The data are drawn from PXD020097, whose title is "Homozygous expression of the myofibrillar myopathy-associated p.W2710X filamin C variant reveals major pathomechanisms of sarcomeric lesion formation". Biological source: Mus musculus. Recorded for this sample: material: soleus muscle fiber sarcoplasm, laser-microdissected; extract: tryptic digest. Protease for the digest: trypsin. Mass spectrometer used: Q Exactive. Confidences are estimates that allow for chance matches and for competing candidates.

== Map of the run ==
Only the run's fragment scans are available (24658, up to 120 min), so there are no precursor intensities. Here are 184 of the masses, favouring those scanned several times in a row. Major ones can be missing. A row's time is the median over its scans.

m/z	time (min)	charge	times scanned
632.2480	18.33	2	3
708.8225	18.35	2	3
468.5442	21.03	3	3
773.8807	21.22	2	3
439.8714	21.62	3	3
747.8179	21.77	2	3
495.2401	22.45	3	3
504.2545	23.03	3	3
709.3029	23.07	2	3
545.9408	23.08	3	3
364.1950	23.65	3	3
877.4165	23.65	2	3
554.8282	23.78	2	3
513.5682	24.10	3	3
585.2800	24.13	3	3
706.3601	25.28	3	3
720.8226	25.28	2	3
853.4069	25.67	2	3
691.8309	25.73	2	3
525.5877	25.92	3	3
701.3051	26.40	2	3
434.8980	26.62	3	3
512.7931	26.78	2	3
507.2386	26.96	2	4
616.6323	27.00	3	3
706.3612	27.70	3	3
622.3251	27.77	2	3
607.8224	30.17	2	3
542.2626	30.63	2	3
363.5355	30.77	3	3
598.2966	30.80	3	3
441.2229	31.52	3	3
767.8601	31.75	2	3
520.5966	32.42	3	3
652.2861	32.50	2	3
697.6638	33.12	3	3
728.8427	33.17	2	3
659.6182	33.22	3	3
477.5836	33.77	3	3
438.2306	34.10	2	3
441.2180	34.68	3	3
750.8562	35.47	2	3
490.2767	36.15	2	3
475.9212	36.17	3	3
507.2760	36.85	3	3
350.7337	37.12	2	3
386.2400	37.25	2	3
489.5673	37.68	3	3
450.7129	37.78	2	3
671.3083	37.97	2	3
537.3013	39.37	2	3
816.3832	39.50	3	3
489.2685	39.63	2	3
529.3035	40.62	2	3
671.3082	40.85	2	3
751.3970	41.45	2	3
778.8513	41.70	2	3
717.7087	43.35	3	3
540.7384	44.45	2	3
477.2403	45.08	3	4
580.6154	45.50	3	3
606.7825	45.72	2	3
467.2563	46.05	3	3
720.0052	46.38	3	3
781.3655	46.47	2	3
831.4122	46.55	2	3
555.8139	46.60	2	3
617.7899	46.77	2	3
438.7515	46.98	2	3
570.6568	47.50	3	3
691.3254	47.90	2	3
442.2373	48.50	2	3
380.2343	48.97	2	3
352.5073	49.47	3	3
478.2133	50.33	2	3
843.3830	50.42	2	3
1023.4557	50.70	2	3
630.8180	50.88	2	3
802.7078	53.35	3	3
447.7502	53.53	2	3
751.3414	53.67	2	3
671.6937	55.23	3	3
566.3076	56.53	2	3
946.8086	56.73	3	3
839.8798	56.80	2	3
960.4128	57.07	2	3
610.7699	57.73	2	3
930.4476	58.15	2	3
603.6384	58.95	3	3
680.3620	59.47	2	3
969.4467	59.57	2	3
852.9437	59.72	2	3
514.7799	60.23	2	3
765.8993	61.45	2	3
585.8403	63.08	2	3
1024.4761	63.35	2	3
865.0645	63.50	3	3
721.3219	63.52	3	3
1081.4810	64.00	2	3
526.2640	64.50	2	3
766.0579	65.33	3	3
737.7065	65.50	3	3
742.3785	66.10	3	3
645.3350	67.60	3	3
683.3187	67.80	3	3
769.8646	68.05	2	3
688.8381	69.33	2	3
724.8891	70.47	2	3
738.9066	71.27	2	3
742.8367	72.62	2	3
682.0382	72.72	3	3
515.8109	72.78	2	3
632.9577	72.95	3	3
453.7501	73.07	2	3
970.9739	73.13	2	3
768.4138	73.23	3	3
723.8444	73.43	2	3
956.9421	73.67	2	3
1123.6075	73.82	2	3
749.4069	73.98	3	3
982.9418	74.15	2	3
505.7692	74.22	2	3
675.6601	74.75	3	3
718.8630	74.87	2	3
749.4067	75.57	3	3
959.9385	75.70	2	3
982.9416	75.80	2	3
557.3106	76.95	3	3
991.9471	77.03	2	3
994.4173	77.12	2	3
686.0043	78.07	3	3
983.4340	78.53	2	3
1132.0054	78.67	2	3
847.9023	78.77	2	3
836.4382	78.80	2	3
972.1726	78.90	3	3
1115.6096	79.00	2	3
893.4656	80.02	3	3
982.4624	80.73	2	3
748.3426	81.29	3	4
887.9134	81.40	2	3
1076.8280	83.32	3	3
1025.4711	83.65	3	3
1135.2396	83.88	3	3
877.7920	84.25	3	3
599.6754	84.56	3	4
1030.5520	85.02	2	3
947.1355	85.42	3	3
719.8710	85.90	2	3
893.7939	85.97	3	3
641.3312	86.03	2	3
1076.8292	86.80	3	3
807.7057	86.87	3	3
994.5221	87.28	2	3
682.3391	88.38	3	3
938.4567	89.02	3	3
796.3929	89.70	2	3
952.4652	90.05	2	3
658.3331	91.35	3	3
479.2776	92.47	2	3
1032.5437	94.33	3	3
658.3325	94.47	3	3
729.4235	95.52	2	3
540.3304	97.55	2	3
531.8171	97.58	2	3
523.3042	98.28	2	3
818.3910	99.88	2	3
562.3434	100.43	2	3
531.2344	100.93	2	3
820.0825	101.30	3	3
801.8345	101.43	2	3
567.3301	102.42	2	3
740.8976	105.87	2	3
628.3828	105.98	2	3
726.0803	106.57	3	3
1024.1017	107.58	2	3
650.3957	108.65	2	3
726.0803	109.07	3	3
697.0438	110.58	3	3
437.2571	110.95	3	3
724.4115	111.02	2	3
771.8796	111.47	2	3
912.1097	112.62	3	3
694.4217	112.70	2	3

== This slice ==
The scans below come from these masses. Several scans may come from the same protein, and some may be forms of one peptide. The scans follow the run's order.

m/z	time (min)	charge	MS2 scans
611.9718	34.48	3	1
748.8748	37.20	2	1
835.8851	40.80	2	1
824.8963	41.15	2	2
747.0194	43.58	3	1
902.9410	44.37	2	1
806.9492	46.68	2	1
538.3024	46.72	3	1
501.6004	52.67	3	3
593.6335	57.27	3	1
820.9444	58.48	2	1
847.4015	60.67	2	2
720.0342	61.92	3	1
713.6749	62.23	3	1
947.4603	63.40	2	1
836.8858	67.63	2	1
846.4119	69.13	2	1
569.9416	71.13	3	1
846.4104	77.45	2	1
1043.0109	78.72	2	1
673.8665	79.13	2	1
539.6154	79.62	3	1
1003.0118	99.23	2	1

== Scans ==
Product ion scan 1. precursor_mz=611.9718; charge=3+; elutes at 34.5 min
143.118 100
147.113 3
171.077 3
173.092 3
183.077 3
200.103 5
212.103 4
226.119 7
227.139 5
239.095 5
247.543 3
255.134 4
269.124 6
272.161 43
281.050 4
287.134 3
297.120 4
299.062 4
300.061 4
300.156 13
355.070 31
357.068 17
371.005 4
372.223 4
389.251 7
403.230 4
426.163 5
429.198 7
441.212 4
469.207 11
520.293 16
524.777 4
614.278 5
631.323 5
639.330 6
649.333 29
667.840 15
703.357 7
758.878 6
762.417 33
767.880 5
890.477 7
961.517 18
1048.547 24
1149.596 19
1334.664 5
Ranked matches:
1. (+57.02)-LEEAGGATSAQIEMNKK (confidence 0.65)
2. LE(+57.02)EAGGATSAQIEMNKK (confidence 0.05)
Peak identities for the first candidate:
| m/z | ion |
|---|---|
| 143.118 | a1 |
| 147.113 | y1 |
| 173.092 | internal AT |
| 200.103 | internal AQ |
| 269.124 | internal SAQ-H2O |
| 272.161 | a2 |
| 287.134 | internal SAQ |
| 300.156 | b2 |
| 372.223 | y3-NH3 |
| 389.251 | y3 |
| 429.198 | b3 |
| 520.293 | y4 |
| 524.777 | y9++ |
| 614.278 | b6 |
| 631.323 | y5-H2O |
| 639.330 | y12++ |
| 649.333 | y5 |
| 667.840 | y13++ |
| 703.357 | y14++ |
| 758.878 | y15-H2O++ |
| 762.417 | y6 |
| 767.880 | y15++ |
| 890.477 | y7 |
| 961.517 | y8 |
| 1048.547 | y9 |
| 1149.596 | y10 |
| 1334.664 | y13 |

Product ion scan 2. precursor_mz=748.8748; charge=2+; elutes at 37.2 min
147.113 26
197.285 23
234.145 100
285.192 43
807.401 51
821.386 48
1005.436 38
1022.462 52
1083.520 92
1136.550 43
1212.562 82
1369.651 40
Ranked matches:
1. K(+27.99)KEFEMSNLQSK (confidence 0.35)
2. KK(+27.99)EFEMSNLQSK (confidence 0.30)
3. (+27.99)-KKEFEMSNLQSK (confidence 0.25)
Peak identities for the first candidate:
| m/z | ion |
|---|---|
| 147.113 | y1 |
| 234.145 | y2 |
| 285.192 | b2 |
| 807.401 | y7 |
| 821.386 | b6 |
| 1005.436 | b8-NH3 |
| 1022.462 | b8 |
| 1083.520 | y9 |
| 1212.562 | y10 |

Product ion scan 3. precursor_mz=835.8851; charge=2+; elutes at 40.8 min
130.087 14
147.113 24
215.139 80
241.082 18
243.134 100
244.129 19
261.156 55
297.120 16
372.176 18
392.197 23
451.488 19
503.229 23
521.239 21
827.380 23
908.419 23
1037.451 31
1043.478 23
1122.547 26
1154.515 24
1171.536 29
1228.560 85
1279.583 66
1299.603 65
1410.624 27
Ranked matches: unidentified

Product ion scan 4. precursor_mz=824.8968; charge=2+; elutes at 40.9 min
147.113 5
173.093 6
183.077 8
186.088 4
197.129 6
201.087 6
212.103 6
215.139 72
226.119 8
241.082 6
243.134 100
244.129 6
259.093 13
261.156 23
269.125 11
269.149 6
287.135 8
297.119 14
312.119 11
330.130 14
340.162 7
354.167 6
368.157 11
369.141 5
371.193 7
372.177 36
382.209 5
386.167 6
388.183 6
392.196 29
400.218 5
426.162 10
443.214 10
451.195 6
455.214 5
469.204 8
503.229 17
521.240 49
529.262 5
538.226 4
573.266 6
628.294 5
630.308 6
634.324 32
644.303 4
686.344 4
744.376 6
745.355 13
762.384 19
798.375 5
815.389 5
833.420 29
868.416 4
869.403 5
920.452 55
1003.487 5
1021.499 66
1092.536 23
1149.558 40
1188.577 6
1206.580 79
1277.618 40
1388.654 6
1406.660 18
Ranked matches:
1. LEEAGGATSAQIEMNK (confidence 0.99)
Peak identities:
| m/z | ion |
|---|---|
| 147.113 | y1 |
| 173.093 | internal AT |
| 183.077 | internal EA-H2O |
| 186.088 | internal AGG |
| 201.087 | internal EA |
| 215.139 | a2 |
| 241.082 | internal EE-H2O |
| 243.134 | b2 |
| 244.129 | y2-NH3 |
| 259.093 | internal EE |
| 261.156 | y2 |
| 269.125 | internal SAQ-H2O |
| 287.135 | internal SAQ |
| 312.119 | internal EEA-H2O |
| 330.130 | internal EEA |
| 354.167 | b3-H2O |
| 371.193 | internal QIE |
| 372.177 | b3 |
| 388.183 | internal TSAQ |
| 392.196 | y3 |
| 400.218 | internal SAQI |
| 443.214 | b4 |
| 503.229 | y4-H2O |
| 521.240 | y4 |
| 628.294 | b7 |
| 630.308 | y13-H2O++ |
| 634.324 | y5 |
| 744.376 | y6-H2O |
| 745.355 | y6-NH3 |
| 762.384 | y6 |
| 833.420 | y7 |
| 869.403 | b10-H2O |
| 920.452 | y8 |
| 1003.487 | y9-H2O |
| 1021.499 | y9 |
| 1092.536 | y10 |
| 1149.558 | y11 |
| 1188.577 | y12-H2O |
| 1206.580 | y12 |
| 1277.618 | y13 |
| 1406.660 | y14 |

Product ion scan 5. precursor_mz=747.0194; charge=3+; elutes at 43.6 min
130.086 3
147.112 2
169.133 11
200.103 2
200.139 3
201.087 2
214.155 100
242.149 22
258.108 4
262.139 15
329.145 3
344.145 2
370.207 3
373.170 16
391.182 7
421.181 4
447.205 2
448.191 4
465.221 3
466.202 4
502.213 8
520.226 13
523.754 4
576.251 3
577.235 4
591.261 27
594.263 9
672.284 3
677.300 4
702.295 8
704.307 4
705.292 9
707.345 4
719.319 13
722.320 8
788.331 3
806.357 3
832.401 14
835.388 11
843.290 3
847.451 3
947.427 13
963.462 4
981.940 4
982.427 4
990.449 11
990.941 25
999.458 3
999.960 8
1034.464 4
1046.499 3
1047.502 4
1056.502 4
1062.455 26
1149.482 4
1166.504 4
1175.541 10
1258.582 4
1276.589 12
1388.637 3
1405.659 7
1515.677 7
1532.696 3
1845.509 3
Ranked matches:
1. (+57.02)-ALQEAHQQTLDDLQAEEDK (confidence 0.70)
Peak identities:
| m/z | ion |
|---|---|
| 130.086 | y1-NH3 |
| 147.112 | y1 |
| 200.103 | internal QA |
| 201.087 | internal EA |
| 214.155 | a2 |
| 242.149 | b2 |
| 258.108 | internal QE |
| 262.139 | y2 |
| 329.145 | internal QEA |
| 344.145 | internal LDD |
| 370.207 | b3 |
| 373.170 | y3-H2O |
| 391.182 | y3 |
| 465.221 | internal AHQQ |
| 466.202 | internal QEAH |
| 502.213 | y4-H2O |
| 520.226 | y4 |
| 523.754 | b9-H2O++ |
| 591.261 | y5 |
| 702.295 | y6-NH3 |
| 707.345 | b6 |
| 719.319 | y6 |
| 832.401 | y7 |
| 835.388 | y14++ |
| 947.427 | y8 |
| 963.462 | b8 |
| 990.449 | y17-H2O++ |
| 990.941 | y17-NH3++ |
| 999.458 | y17++ |
| 999.960 | y17++ M+1 |
| 1046.499 | b9-H2O |
| 1047.502 | b9-H2O M+1 |
| 1062.455 | y9 |
| 1175.541 | y10 |
| 1258.582 | y11-H2O |
| 1276.589 | y11 |
| 1515.677 | y13-NH3 |
| 1532.696 | y13 |

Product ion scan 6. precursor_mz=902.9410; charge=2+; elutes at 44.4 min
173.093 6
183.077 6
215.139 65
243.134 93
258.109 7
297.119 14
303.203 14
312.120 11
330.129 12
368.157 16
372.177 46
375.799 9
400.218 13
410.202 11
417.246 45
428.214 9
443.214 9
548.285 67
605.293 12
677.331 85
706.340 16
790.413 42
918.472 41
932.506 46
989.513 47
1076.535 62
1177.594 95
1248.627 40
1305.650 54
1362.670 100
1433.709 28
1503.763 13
Relative to scan 4, the neutral mass is about 156.09 Da heavier. Shared peaks include that scan's b2, b3 and b4. Shifted by that mass: scan 4's y1 to 303.203 (y2 here), y2 to 417.246 (y3 here), y3 to 548.285 (y4 here), y4 to 677.331 (y5 here), y5 to 790.413 (y6 here).
Ranked matches:
1. LEEAGGATSAQIEMNK(+27.99)K (confidence 0.90)
Peak identities:
| m/z | ion |
|---|---|
| 173.093 | internal AT |
| 215.139 | a2 |
| 243.134 | b2 |
| 258.109 | internal EAG |
| 303.203 | y2 |
| 312.120 | internal EEA-H2O |
| 330.129 | internal EEA |
| 372.177 | b3 |
| 400.218 | y3-NH3 |
| 417.246 | y3 |
| 443.214 | b4 |
| 548.285 | y4 |
| 677.331 | y5 |
| 790.413 | y6 |
| 918.472 | y7 |
| 989.513 | y8 |
| 1076.535 | y9 |
| 1177.594 | y10 |
| 1248.627 | y11 |
| 1305.650 | y12 |
| 1362.670 | y13 |
| 1433.709 | y14 |

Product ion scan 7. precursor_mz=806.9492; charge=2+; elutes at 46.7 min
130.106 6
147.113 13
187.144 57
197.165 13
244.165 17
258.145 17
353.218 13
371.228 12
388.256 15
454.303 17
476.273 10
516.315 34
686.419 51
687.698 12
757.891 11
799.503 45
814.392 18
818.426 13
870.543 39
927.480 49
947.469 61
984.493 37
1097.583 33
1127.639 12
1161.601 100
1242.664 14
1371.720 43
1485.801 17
Ranked matches:
1. KIEDEQAIGIQLQK (confidence 0.99)
Peak identities:
| m/z | ion |
|---|---|
| 147.113 | y1 |
| 258.145 | y2-NH3 |
| 353.218 | b3-H2O |
| 371.228 | b3 |
| 388.256 | y3 |
| 516.315 | y4 |
| 686.419 | y6 |
| 799.503 | y7 |
| 814.392 | b7 |
| 870.543 | y8 |
| 927.480 | b8 |
| 984.493 | b9 |
| 1097.583 | b10 |
| 1127.639 | y10 |
| 1242.664 | y11 |
| 1371.720 | y12 |

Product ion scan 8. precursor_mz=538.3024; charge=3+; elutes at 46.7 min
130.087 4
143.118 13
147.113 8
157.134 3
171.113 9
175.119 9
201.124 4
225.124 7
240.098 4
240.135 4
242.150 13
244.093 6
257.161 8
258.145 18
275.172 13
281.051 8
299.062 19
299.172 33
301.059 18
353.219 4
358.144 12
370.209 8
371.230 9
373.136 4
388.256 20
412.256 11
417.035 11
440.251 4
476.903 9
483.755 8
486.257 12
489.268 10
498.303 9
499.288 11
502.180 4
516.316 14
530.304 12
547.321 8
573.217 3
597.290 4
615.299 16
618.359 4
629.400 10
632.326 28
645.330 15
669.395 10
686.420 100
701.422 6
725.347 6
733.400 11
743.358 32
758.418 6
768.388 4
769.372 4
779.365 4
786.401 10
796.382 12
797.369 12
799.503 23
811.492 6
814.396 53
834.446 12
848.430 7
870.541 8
Same neutral mass as scan 7, in a different charge state and at about the same time. The peaks in common include that scan's b3, b7, y1, y3, y4, y6, y7 and y8.
Ranked matches:
1. KIEDEQAIGIQLQK (confidence 0.99)
Peak identities:
| m/z | ion |
|---|---|
| 130.087 | y1-NH3 |
| 143.118 | internal IG-CO |
| 147.113 | y1 |
| 171.113 | internal IG |
| 242.150 | internal IQ |
| 257.161 | y2-H2O |
| 258.145 | y2-NH3 |
| 275.172 | y2 |
| 299.172 | internal GIQ |
| 353.219 | b3-H2O |
| 370.209 | internal QLQ |
| 371.230 | b3 |
| 373.136 | internal DEQ |
| 388.256 | y3 |
| 412.256 | internal IGIQ |
| 486.257 | b4 |
| 498.303 | y4-H2O |
| 499.288 | y4-NH3 |
| 502.180 | internal EDEQ |
| 516.316 | y4 |
| 597.290 | b5-H2O |
| 615.299 | b5 |
| 629.400 | y5 |
| 669.395 | y6-NH3 |
| 686.420 | y6 |
| 725.347 | b6-H2O |
| 743.358 | b6 |
| 786.401 | a7 |
| 796.382 | b7-H2O |
| 797.369 | b7-NH3 |
| 799.503 | y7 |
| 814.396 | b7 |
| 870.541 | y8 |

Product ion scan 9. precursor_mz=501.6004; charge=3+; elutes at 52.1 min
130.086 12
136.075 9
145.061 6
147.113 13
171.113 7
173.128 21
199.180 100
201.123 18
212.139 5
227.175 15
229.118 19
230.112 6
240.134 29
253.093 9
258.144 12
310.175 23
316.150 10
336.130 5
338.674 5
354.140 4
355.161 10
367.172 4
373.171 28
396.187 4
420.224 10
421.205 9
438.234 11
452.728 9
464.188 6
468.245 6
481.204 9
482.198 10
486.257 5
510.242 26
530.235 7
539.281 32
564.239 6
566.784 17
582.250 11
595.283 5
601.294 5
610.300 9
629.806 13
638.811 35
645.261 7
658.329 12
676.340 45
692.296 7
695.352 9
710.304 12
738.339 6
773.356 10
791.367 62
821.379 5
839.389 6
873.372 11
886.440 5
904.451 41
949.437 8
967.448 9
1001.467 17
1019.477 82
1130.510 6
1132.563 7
Ranked matches:
1. LLGSIDIDHTQYK (confidence 0.99)
Peak identities:
| m/z | ion |
|---|---|
| 130.086 | y1-NH3 |
| 136.075 | Imm-Y |
| 145.061 | internal GS |
| 147.113 | y1 |
| 171.113 | internal LG |
| 173.128 | internal SI-CO |
| 199.180 | a2 |
| 201.123 | internal SI |
| 227.175 | b2 |
| 229.118 | internal ID |
| 230.112 | internal TQ |
| 240.134 | internal LGS-H2O |
| 253.093 | internal DH |
| 258.144 | internal LGS |
| 310.175 | y2 |
| 316.150 | internal SID |
| 336.130 | internal DHT-H2O |
| 338.674 | y5++ |
| 354.140 | internal DHT |
| 367.172 | internal HTQ |
| 373.171 | internal GSID |
| 396.187 | y6++ |
| 420.224 | y3-H2O |
| 421.205 | y3-NH3 |
| 438.234 | y3 |
| 452.728 | y7++ |
| 481.204 | internal DIDH |
| 482.198 | internal DHTQ |
| 510.242 | y8++ |
| 530.235 | internal HTQY |
| 539.281 | y4 |
| 566.784 | y9++ |
| 601.294 | y10-H2O++ |
| 610.300 | y10++ |
| 629.806 | y11-H2O++ |
| 638.811 | y11++ |
| 658.329 | y5-H2O |
| 676.340 | y5 |
| 695.352 | y12++ |
| 773.356 | y6-H2O |
| 791.367 | y6 |
| 886.440 | y7-H2O |
| 904.451 | y7 |
| 1001.467 | y8-H2O |
| 1019.477 | y8 |
| 1132.563 | y9 |

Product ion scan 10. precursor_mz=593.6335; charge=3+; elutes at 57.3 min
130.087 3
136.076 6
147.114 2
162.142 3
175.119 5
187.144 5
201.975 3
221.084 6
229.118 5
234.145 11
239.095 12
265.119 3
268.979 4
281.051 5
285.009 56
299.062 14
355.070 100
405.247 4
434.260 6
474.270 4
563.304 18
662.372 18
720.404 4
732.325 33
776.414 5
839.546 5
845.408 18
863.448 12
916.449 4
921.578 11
Ranked matches:
1. KMEIDDLASNVETVSK (confidence 0.99)
Peak identities:
| m/z | ion |
|---|---|
| 130.087 | y1-NH3 |
| 147.114 | y1 |
| 234.145 | y2 |
| 434.260 | y4 |
| 563.304 | y5 |
| 662.372 | y6 |
| 732.325 | b6 |
| 776.414 | y7 |
| 845.408 | b7 |
| 863.448 | y8 |
| 916.449 | b8 |

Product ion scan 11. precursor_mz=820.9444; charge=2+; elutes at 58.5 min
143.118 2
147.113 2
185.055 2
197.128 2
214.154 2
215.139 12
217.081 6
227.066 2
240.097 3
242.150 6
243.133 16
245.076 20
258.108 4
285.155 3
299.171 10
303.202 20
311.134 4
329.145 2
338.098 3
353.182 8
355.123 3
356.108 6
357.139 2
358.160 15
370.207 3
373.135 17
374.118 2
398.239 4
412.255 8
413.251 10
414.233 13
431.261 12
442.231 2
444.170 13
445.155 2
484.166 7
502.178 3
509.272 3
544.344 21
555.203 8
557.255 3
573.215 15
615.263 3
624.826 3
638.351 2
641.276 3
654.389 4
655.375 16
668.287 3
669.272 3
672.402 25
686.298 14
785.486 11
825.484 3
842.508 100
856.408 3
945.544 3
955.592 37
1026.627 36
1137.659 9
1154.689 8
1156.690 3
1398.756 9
Ranked matches:
1. IEDEQAIGIQLQK(+27.99)K (confidence 0.90)
Peak identities:
| m/z | ion |
|---|---|
| 147.113 | y1 |
| 214.154 | internal IQ-CO |
| 215.139 | a2 |
| 217.081 | internal ED-CO |
| 227.066 | internal ED-H2O |
| 240.097 | internal EQ-H2O |
| 242.150 | internal IQ |
| 243.133 | b2 |
| 245.076 | internal ED |
| 258.108 | internal EQ |
| 285.155 | internal QK(+27.99) |
| 299.171 | internal GIQ |
| 303.202 | y2 |
| 311.134 | internal EQA-H2O |
| 329.145 | internal EQA |
| 355.123 | internal DEQ-H2O |
| 356.108 | internal EDE-H2O |
| 358.160 | b3 |
| 370.207 | internal QLQ |
| 373.135 | internal DEQ |
| 374.118 | internal EDE |
| 398.239 | internal LQK(+27.99) |
| 412.255 | internal IGIQ |
| 413.251 | y3-H2O |
| 414.233 | y3-NH3 |
| 431.261 | y3 |
| 442.231 | internal EQAI |
| 444.170 | internal DEQA |
| 502.178 | internal EDEQ |
| 544.344 | y4 |
| 615.263 | b5 |
| 655.375 | y5-NH3 |
| 668.287 | b6-H2O |
| 669.272 | b6-NH3 |
| 672.402 | y5 |
| 686.298 | b6 |
| 785.486 | y6 |
| 825.484 | y7-NH3 |
| 842.508 | y7 |
| 856.408 | b8 |
| 955.592 | y8 |
| 1026.627 | y9 |
| 1137.659 | y10-NH3 |
| 1154.689 | y10 |
| 1398.756 | y12 |

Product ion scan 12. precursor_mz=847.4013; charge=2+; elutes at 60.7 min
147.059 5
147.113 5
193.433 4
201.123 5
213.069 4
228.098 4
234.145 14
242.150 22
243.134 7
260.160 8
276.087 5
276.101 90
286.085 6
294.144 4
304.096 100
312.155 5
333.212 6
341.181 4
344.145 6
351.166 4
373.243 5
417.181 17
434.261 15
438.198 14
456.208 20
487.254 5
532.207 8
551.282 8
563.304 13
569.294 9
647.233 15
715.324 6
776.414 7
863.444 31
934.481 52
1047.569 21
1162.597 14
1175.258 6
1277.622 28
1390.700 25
Relative to scan 10, this peptide measures about 85.09 Da lighter. Shared peaks include that scan's y1, y2, y4, y5, y7 and y8. Shifted by that mass: that scan's b6 to 647.233 (b5 here).
Ranked matches:
1. (+43.01)-MEIDDLASNVETVSK (confidence 0.80)
Peak identities:
| m/z | ion |
|---|---|
| 147.059 | a1 |
| 147.113 | y1 |
| 201.123 | internal TV |
| 234.145 | y2 |
| 243.134 | internal EI |
| 276.101 | a2 |
| 286.085 | b2-H2O |
| 304.096 | b2 |
| 333.212 | y3 |
| 344.145 | internal IDD |
| 417.181 | b3 |
| 434.261 | y4 |
| 532.207 | b4 |
| 563.304 | y5 |
| 647.233 | b5 |
| 776.414 | y7 |
| 863.444 | y8 |
| 934.481 | y9 |
| 1047.569 | y10 |
| 1162.597 | y11 |
| 1277.622 | y12 |
| 1390.700 | y13 |

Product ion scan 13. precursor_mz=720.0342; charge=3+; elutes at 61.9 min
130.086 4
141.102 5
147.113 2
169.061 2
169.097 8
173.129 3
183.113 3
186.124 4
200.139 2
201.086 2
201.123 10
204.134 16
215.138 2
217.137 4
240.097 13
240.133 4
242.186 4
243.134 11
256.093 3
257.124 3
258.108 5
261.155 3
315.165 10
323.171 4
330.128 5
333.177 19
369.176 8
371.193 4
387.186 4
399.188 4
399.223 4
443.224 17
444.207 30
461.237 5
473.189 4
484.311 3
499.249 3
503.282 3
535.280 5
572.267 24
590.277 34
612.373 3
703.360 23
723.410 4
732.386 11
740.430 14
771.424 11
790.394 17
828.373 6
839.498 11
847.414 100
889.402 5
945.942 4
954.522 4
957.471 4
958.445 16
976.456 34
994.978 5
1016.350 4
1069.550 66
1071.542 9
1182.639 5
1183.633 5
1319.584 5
Ranked matches:
1. IKLEQQVDDLEGSLEQE(+57.02)K (confidence 0.55)
2. IKLEQQVDDLEGSLEQEK(+57.02) (confidence 0.15)
Peak identities for the first candidate:
| m/z | ion |
|---|---|
| 130.086 | y1-NH3 |
| 147.113 | y1 |
| 173.129 | internal SL-CO |
| 183.113 | internal SL-H2O |
| 201.123 | internal SL |
| 215.138 | internal LE-CO |
| 240.097 | internal EQ-H2O |
| 242.186 | b2 |
| 243.134 | internal LE |
| 257.124 | internal QQ |
| 258.108 | internal EQ |
| 315.165 | y2-H2O |
| 330.128 | internal VDD |
| 333.177 | y2 |
| 371.193 | internal LEQ |
| 387.186 | y6-NH3++ |
| 443.224 | y3-H2O |
| 444.207 | y3-NH3 |
| 461.237 | y3 |
| 473.189 | internal DDLE |
| 484.311 | b4 |
| 499.249 | internal LEQQ |
| 535.280 | b9++ |
| 572.267 | y4-H2O |
| 590.277 | y4 |
| 612.373 | b5 |
| 703.360 | y5 |
| 723.410 | b6-NH3 |
| 740.430 | b6 |
| 790.394 | y6 |
| 839.498 | b7 |
| 847.414 | y7 |
| 954.522 | b8 |
| 958.445 | y8-H2O |
| 976.456 | y8 |
| 1069.550 | b9 |
| 1182.639 | b10 |
| 1183.633 | b10 M+1 |
| 1319.584 | y11 |

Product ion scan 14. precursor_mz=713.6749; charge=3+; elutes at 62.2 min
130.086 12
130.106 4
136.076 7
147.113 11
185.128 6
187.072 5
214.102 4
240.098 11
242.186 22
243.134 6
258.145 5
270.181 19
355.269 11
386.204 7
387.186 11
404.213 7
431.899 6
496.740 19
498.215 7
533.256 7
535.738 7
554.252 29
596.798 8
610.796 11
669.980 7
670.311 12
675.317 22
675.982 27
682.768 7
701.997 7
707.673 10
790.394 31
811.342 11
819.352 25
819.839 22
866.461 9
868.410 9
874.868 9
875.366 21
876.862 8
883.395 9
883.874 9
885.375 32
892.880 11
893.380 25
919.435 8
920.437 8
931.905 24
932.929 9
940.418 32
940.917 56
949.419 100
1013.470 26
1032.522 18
Ranked matches:
1. IKLEQQVDDLEGSLEQEK and a calcium ion in place of two protons (+37.947 Da), position not fixed by the fragments (confidence 0.90)
Peak identities:
| m/z | ion |
|---|---|
| 130.086 | y1-NH3 |
| 147.113 | y1 |
| 187.072 | internal EG |
| 242.186 | b2 |
| 243.134 | internal LE |
| 258.145 | y2-H2O |
| 355.269 | b3 |
| 386.204 | y3-H2O |
| 387.186 | y3-NH3 |
| 404.213 | y3 |
| 496.740 | b8++ |
| 533.256 | y4 |
| 554.252 | b9++ |
| 610.796 | b10++ |
| 675.317 | b11++ |
| 675.982 | y17+++ |
| 707.673 | precursor-H2O+++ |
| 790.394 | y7 |
| 868.410 | b15++ |
| 883.874 | y15-H2O++ |
| 892.880 | y15++ |
| 919.435 | y8 |
| 920.437 | y8 M+1 |
| 940.418 | y16-H2O++ |
| 940.917 | y16-NH3++ |
| 949.419 | y16++ |
| 1013.470 | y17++ |
| 1032.522 | y9 |

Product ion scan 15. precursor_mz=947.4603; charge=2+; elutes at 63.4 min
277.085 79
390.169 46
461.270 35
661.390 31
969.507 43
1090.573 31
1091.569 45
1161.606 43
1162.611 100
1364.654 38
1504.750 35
Ranked matches:
1. M(+15.99)EIDDLASNVETVSK(+27.99)AK (confidence 0.35)
Peak identities:
| m/z | ion |
|---|---|
| 277.085 | b2 |
| 390.169 | b3 |
| 461.270 | y4 |
| 661.390 | y6 |
| 1090.573 | y10 |
| 1161.606 | y11 |
| 1504.750 | y14 |

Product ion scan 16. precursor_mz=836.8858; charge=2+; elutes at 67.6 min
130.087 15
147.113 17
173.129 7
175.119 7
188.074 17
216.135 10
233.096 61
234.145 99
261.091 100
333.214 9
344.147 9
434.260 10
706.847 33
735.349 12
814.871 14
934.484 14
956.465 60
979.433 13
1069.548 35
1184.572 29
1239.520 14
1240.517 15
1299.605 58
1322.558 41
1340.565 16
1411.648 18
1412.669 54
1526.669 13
Compared with scan 10, this peptide measures about 106.12 Da lighter. The peaks in common include scan 10's y1, y2 and y4.
Ranked matches:
1. MEIDDLASNVETVSK with a sodium ion in place of a proton (+21.982 Da) (unlocalised) (confidence 0.90)
Peak identities:
| m/z | ion |
|---|---|
| 130.087 | y1-NH3 |
| 147.113 | y1 |
| 216.135 | y2-H2O |
| 233.096 | a2 |
| 234.145 | y2 |
| 261.091 | b2 |
| 333.214 | y3 |
| 344.147 | internal IDD |
| 434.260 | y4 |
| 706.847 | y13++ |
| 956.465 | y9 |
| 1069.548 | y10 |
| 1184.572 | y11 |
| 1239.520 | b11 |
| 1240.517 | b11 M+1 |
| 1299.605 | y12 |
| 1322.558 | b12-H2O |
| 1340.565 | b12 |
| 1526.669 | b14 |

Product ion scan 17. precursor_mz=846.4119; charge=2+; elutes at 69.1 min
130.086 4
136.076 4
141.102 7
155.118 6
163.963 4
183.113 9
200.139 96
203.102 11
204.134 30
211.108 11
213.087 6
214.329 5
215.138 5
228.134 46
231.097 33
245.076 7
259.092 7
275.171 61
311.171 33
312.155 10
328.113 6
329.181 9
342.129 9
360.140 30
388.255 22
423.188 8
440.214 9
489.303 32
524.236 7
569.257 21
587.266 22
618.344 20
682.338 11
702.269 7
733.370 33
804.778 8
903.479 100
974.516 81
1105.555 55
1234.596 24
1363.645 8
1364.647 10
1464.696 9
Ranked matches: no peptide assigned

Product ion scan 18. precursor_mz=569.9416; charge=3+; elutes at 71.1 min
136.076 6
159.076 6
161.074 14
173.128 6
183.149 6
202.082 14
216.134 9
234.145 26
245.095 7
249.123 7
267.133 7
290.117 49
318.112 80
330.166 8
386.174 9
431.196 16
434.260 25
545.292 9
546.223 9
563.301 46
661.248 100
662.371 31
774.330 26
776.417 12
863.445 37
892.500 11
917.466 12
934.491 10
Against scan 10, this peptide measures about 71.08 Da lighter. The peaks in common include that scan's y2, y4, y5, y6, y7 and y8. Moved by the same mass: scan 10's b6 to 661.248 (b5 here), b7 to 774.330 (b6 here).
Ranked matches:
1. (+57.02)-MEIDDLASNVETVSK (confidence 0.70)
Peak identities:
| m/z | ion |
|---|---|
| 159.076 | internal AS |
| 161.074 | a1 |
| 202.082 | internal SN |
| 216.134 | y2-H2O |
| 234.145 | y2 |
| 290.117 | a2 |
| 318.112 | b2 |
| 330.166 | internal VET |
| 431.196 | b3 |
| 434.260 | y4 |
| 545.292 | y5-H2O |
| 546.223 | b4 |
| 563.301 | y5 |
| 661.248 | b5 |
| 662.371 | y6 |
| 774.330 | b6 |
| 776.417 | y7 |
| 863.445 | y8 |
| 917.466 | y9-NH3 |
| 934.491 | y9 |

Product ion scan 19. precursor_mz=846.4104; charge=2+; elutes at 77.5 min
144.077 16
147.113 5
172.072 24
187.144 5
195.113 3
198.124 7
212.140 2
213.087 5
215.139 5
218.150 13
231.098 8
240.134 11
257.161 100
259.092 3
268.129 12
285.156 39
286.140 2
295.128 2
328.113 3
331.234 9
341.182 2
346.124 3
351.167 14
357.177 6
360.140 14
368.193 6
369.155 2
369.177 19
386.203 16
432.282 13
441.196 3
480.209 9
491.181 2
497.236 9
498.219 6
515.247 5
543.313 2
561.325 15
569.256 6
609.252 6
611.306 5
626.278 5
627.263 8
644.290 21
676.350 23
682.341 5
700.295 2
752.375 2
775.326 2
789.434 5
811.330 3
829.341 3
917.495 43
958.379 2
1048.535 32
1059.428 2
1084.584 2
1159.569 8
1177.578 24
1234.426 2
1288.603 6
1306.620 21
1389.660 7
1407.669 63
Ranked matches:
1. (+57.02)-NLTEEMAGLDETIAK (confidence 0.60)
Peak identities:
| m/z | ion |
|---|---|
| 144.077 | a1 |
| 147.113 | y1 |
| 172.072 | b1 |
| 187.144 | internal LT-CO |
| 213.087 | internal TE-H2O |
| 215.139 | internal LT |
| 218.150 | y2 |
| 231.098 | internal TE |
| 257.161 | a2 |
| 259.092 | internal EE |
| 268.129 | b2-NH3 |
| 285.156 | b2 |
| 286.140 | internal GLD |
| 328.113 | internal DET-H2O |
| 331.234 | y3 |
| 346.124 | internal DET |
| 357.177 | internal AGLD |
| 360.140 | internal TEE |
| 368.193 | b3-H2O |
| 369.177 | b3-NH3 |
| 386.203 | b3 |
| 432.282 | y4 |
| 491.181 | internal TEEM |
| 497.236 | b4-H2O |
| 498.219 | b4-NH3 |
| 515.247 | b4 |
| 543.313 | y5-H2O |
| 561.325 | y5 |
| 626.278 | b5-H2O |
| 627.263 | b5-NH3 |
| 644.290 | b5 |
| 676.350 | y6 |
| 775.326 | b6 |
| 789.434 | y7 |
| 829.341 | b7-NH3 |
| 917.495 | y9 |
| 1048.535 | y10 |
| 1159.569 | y11-H2O |
| 1177.578 | y11 |
| 1288.603 | y12-H2O |
| 1306.620 | y12 |
| 1389.660 | y13-H2O |
| 1407.669 | y13 |

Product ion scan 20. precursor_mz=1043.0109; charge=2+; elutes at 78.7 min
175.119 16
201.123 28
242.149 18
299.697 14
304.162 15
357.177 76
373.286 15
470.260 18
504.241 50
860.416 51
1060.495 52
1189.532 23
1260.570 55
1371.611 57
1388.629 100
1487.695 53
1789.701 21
Ranked matches:
1. DLQLQVQAEAEGLADAEER (confidence 0.99)
Peak identities:
| m/z | ion |
|---|---|
| 175.119 | y1 |
| 201.123 | a2 |
| 242.149 | internal LQ |
| 304.162 | y2 |
| 357.177 | b3 |
| 470.260 | b4 |
| 504.241 | y4 |
| 860.416 | y8 |
| 1060.495 | y10 |
| 1189.532 | y11 |
| 1260.570 | y12 |
| 1371.611 | y13-NH3 |
| 1388.629 | y13 |
| 1487.695 | y14 |

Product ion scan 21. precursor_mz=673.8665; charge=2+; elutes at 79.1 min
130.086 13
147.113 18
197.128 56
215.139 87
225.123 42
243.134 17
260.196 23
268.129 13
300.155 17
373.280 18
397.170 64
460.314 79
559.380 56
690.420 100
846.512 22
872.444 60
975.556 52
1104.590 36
Ranked matches:
1. ELEEK(+27.99)MVSLLK (confidence 0.90)
Peak identities:
| m/z | ion |
|---|---|
| 130.086 | y1-NH3 |
| 147.113 | y1 |
| 215.139 | a2 |
| 225.123 | b2-H2O |
| 243.134 | b2 |
| 260.196 | y2 |
| 373.280 | y3 |
| 460.314 | y4 |
| 559.380 | y5 |
| 690.420 | y6 |
| 846.512 | y7 |
| 975.556 | y8 |
| 1104.590 | y9 |

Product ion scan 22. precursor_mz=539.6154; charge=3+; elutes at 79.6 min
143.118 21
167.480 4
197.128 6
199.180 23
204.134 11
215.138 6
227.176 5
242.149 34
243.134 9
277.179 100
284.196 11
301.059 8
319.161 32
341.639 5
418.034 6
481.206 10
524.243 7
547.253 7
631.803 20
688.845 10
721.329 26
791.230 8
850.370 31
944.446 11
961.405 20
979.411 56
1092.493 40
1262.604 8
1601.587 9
Ranked matches:
1. AGLLGLLEEMRDDK(+57.02) (confidence 0.60)
2. AGLLGLLEEMRDD(+57.02)K (confidence 0.10)
Peak identities for the first candidate:
| m/z | ion |
|---|---|
| 199.180 | internal LL-CO |
| 204.134 | y1 |
| 215.138 | internal LE-CO |
| 227.176 | internal LL |
| 242.149 | b3 |
| 243.134 | internal LE |
| 284.196 | internal GLL |
| 319.161 | y2 |
| 481.206 | y7-H2O++ |
| 631.803 | y10++ |
| 721.329 | y5 |
| 850.370 | y6 |
| 961.405 | y7-H2O |
| 979.411 | y7 |
| 1092.493 | y8 |
| 1262.604 | y10 |

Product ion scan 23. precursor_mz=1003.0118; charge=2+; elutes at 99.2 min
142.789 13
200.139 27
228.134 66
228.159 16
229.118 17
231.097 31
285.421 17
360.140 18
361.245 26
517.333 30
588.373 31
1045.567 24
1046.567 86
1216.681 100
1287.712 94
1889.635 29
Ranked matches:
1. NLTEEMAGLDETIAK(+27.99)LTK (confidence 0.40)
Peak identities:
| m/z | ion |
|---|---|
| 200.139 | a2 |
| 228.134 | b2 |
| 229.118 | internal LD |
| 231.097 | internal TE |
| 360.140 | internal TEE |
| 361.245 | y3 |
| 517.333 | y4 |
| 588.373 | y5 |
| 1046.567 | y9 |
| 1216.681 | y11 |
| 1287.712 | y12 |

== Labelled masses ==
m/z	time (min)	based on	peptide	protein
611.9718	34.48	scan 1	(+57.02)-LEEAGGATSAQIEMNKK (uncertain)	Myh2 (or a close relative), if the peptide is right
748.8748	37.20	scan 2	K(+27.99)KEFEMSNLQSK (site uncertain)	Myh2 (or a close relative)
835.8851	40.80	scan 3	unknown	-
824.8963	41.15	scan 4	LEEAGGATSAQIEMNK	Myh2 (or a close relative)
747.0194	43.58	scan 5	(+57.02)-ALQEAHQQTLDDLQAEEDK (uncertain)	Myh2 (or a close relative), if the peptide is right
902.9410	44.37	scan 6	LEEAGGATSAQIEMNK(+27.99)K	Myh2 (or a close relative)
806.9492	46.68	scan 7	KIEDEQAIGIQLQK	Myh2
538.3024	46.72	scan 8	KIEDEQAIGIQLQK	Myh2
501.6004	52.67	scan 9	LLGSIDIDHTQYK	Myh2 (or a close relative)
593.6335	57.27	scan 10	KMEIDDLASNVETVSK	Myh2
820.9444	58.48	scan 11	IEDEQAIGIQLQK(+27.99)K	Myh2
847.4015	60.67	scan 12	(+43.01)-MEIDDLASNVETVSK (uncertain)	Myh2, if the peptide is right
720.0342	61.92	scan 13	IKLEQQVDDLEGSLEQE(+57.02)K (uncertain)	Myh2 (or a close relative), if the peptide is right
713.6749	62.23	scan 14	IKLEQQVDDLEGSLEQEK + a calcium ion in place of two protons (+37.947 Da) (site open)	Myh2 (or a close relative)
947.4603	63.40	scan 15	M(+15.99)EIDDLASNVETVSK(+27.99)AK (only a guess)	Myh2, if the peptide is right
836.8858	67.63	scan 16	MEIDDLASNVETVSK and a sodium ion in place of a proton (+21.982 Da), position not fixed by the fragments	Myh2
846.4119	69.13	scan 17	unknown	-
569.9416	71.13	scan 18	(+57.02)-MEIDDLASNVETVSK (uncertain)	Myh2, if the peptide is right
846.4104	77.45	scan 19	(+57.02)-NLTEEMAGLDETIAK (uncertain)	Myh2 (or a close relative), if the peptide is right
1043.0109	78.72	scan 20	DLQLQVQAEAEGLADAEER	Myh2
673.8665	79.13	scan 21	ELEEK(+27.99)MVSLLK	Myh2
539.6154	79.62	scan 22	AGLLGLLEEMRDDK(+57.02) (uncertain)	Myh2 (or a close relative), if the peptide is right
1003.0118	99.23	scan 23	NLTEEMAGLDETIAK(+27.99)LTK (only a guess)	Myh2 (or a close relative), if the peptide is right

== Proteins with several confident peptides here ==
- Scans 2, 4, 6, 7, 8, 9, 10, 11, 14, 16, 20 and 21: 11 peptides of Myosin-2 (Myh2, G3UW82). These scans cover residues 752-764, 879-889, 893-911, 1032-1049, 1089-1114, 1157-1173 and 1232-1247 of its 1942 residues. 5 of the peptides could also come from a close relative. Scans 1, 5, 12, 13, 15, 18, 19, 22 and 23 may belong here too.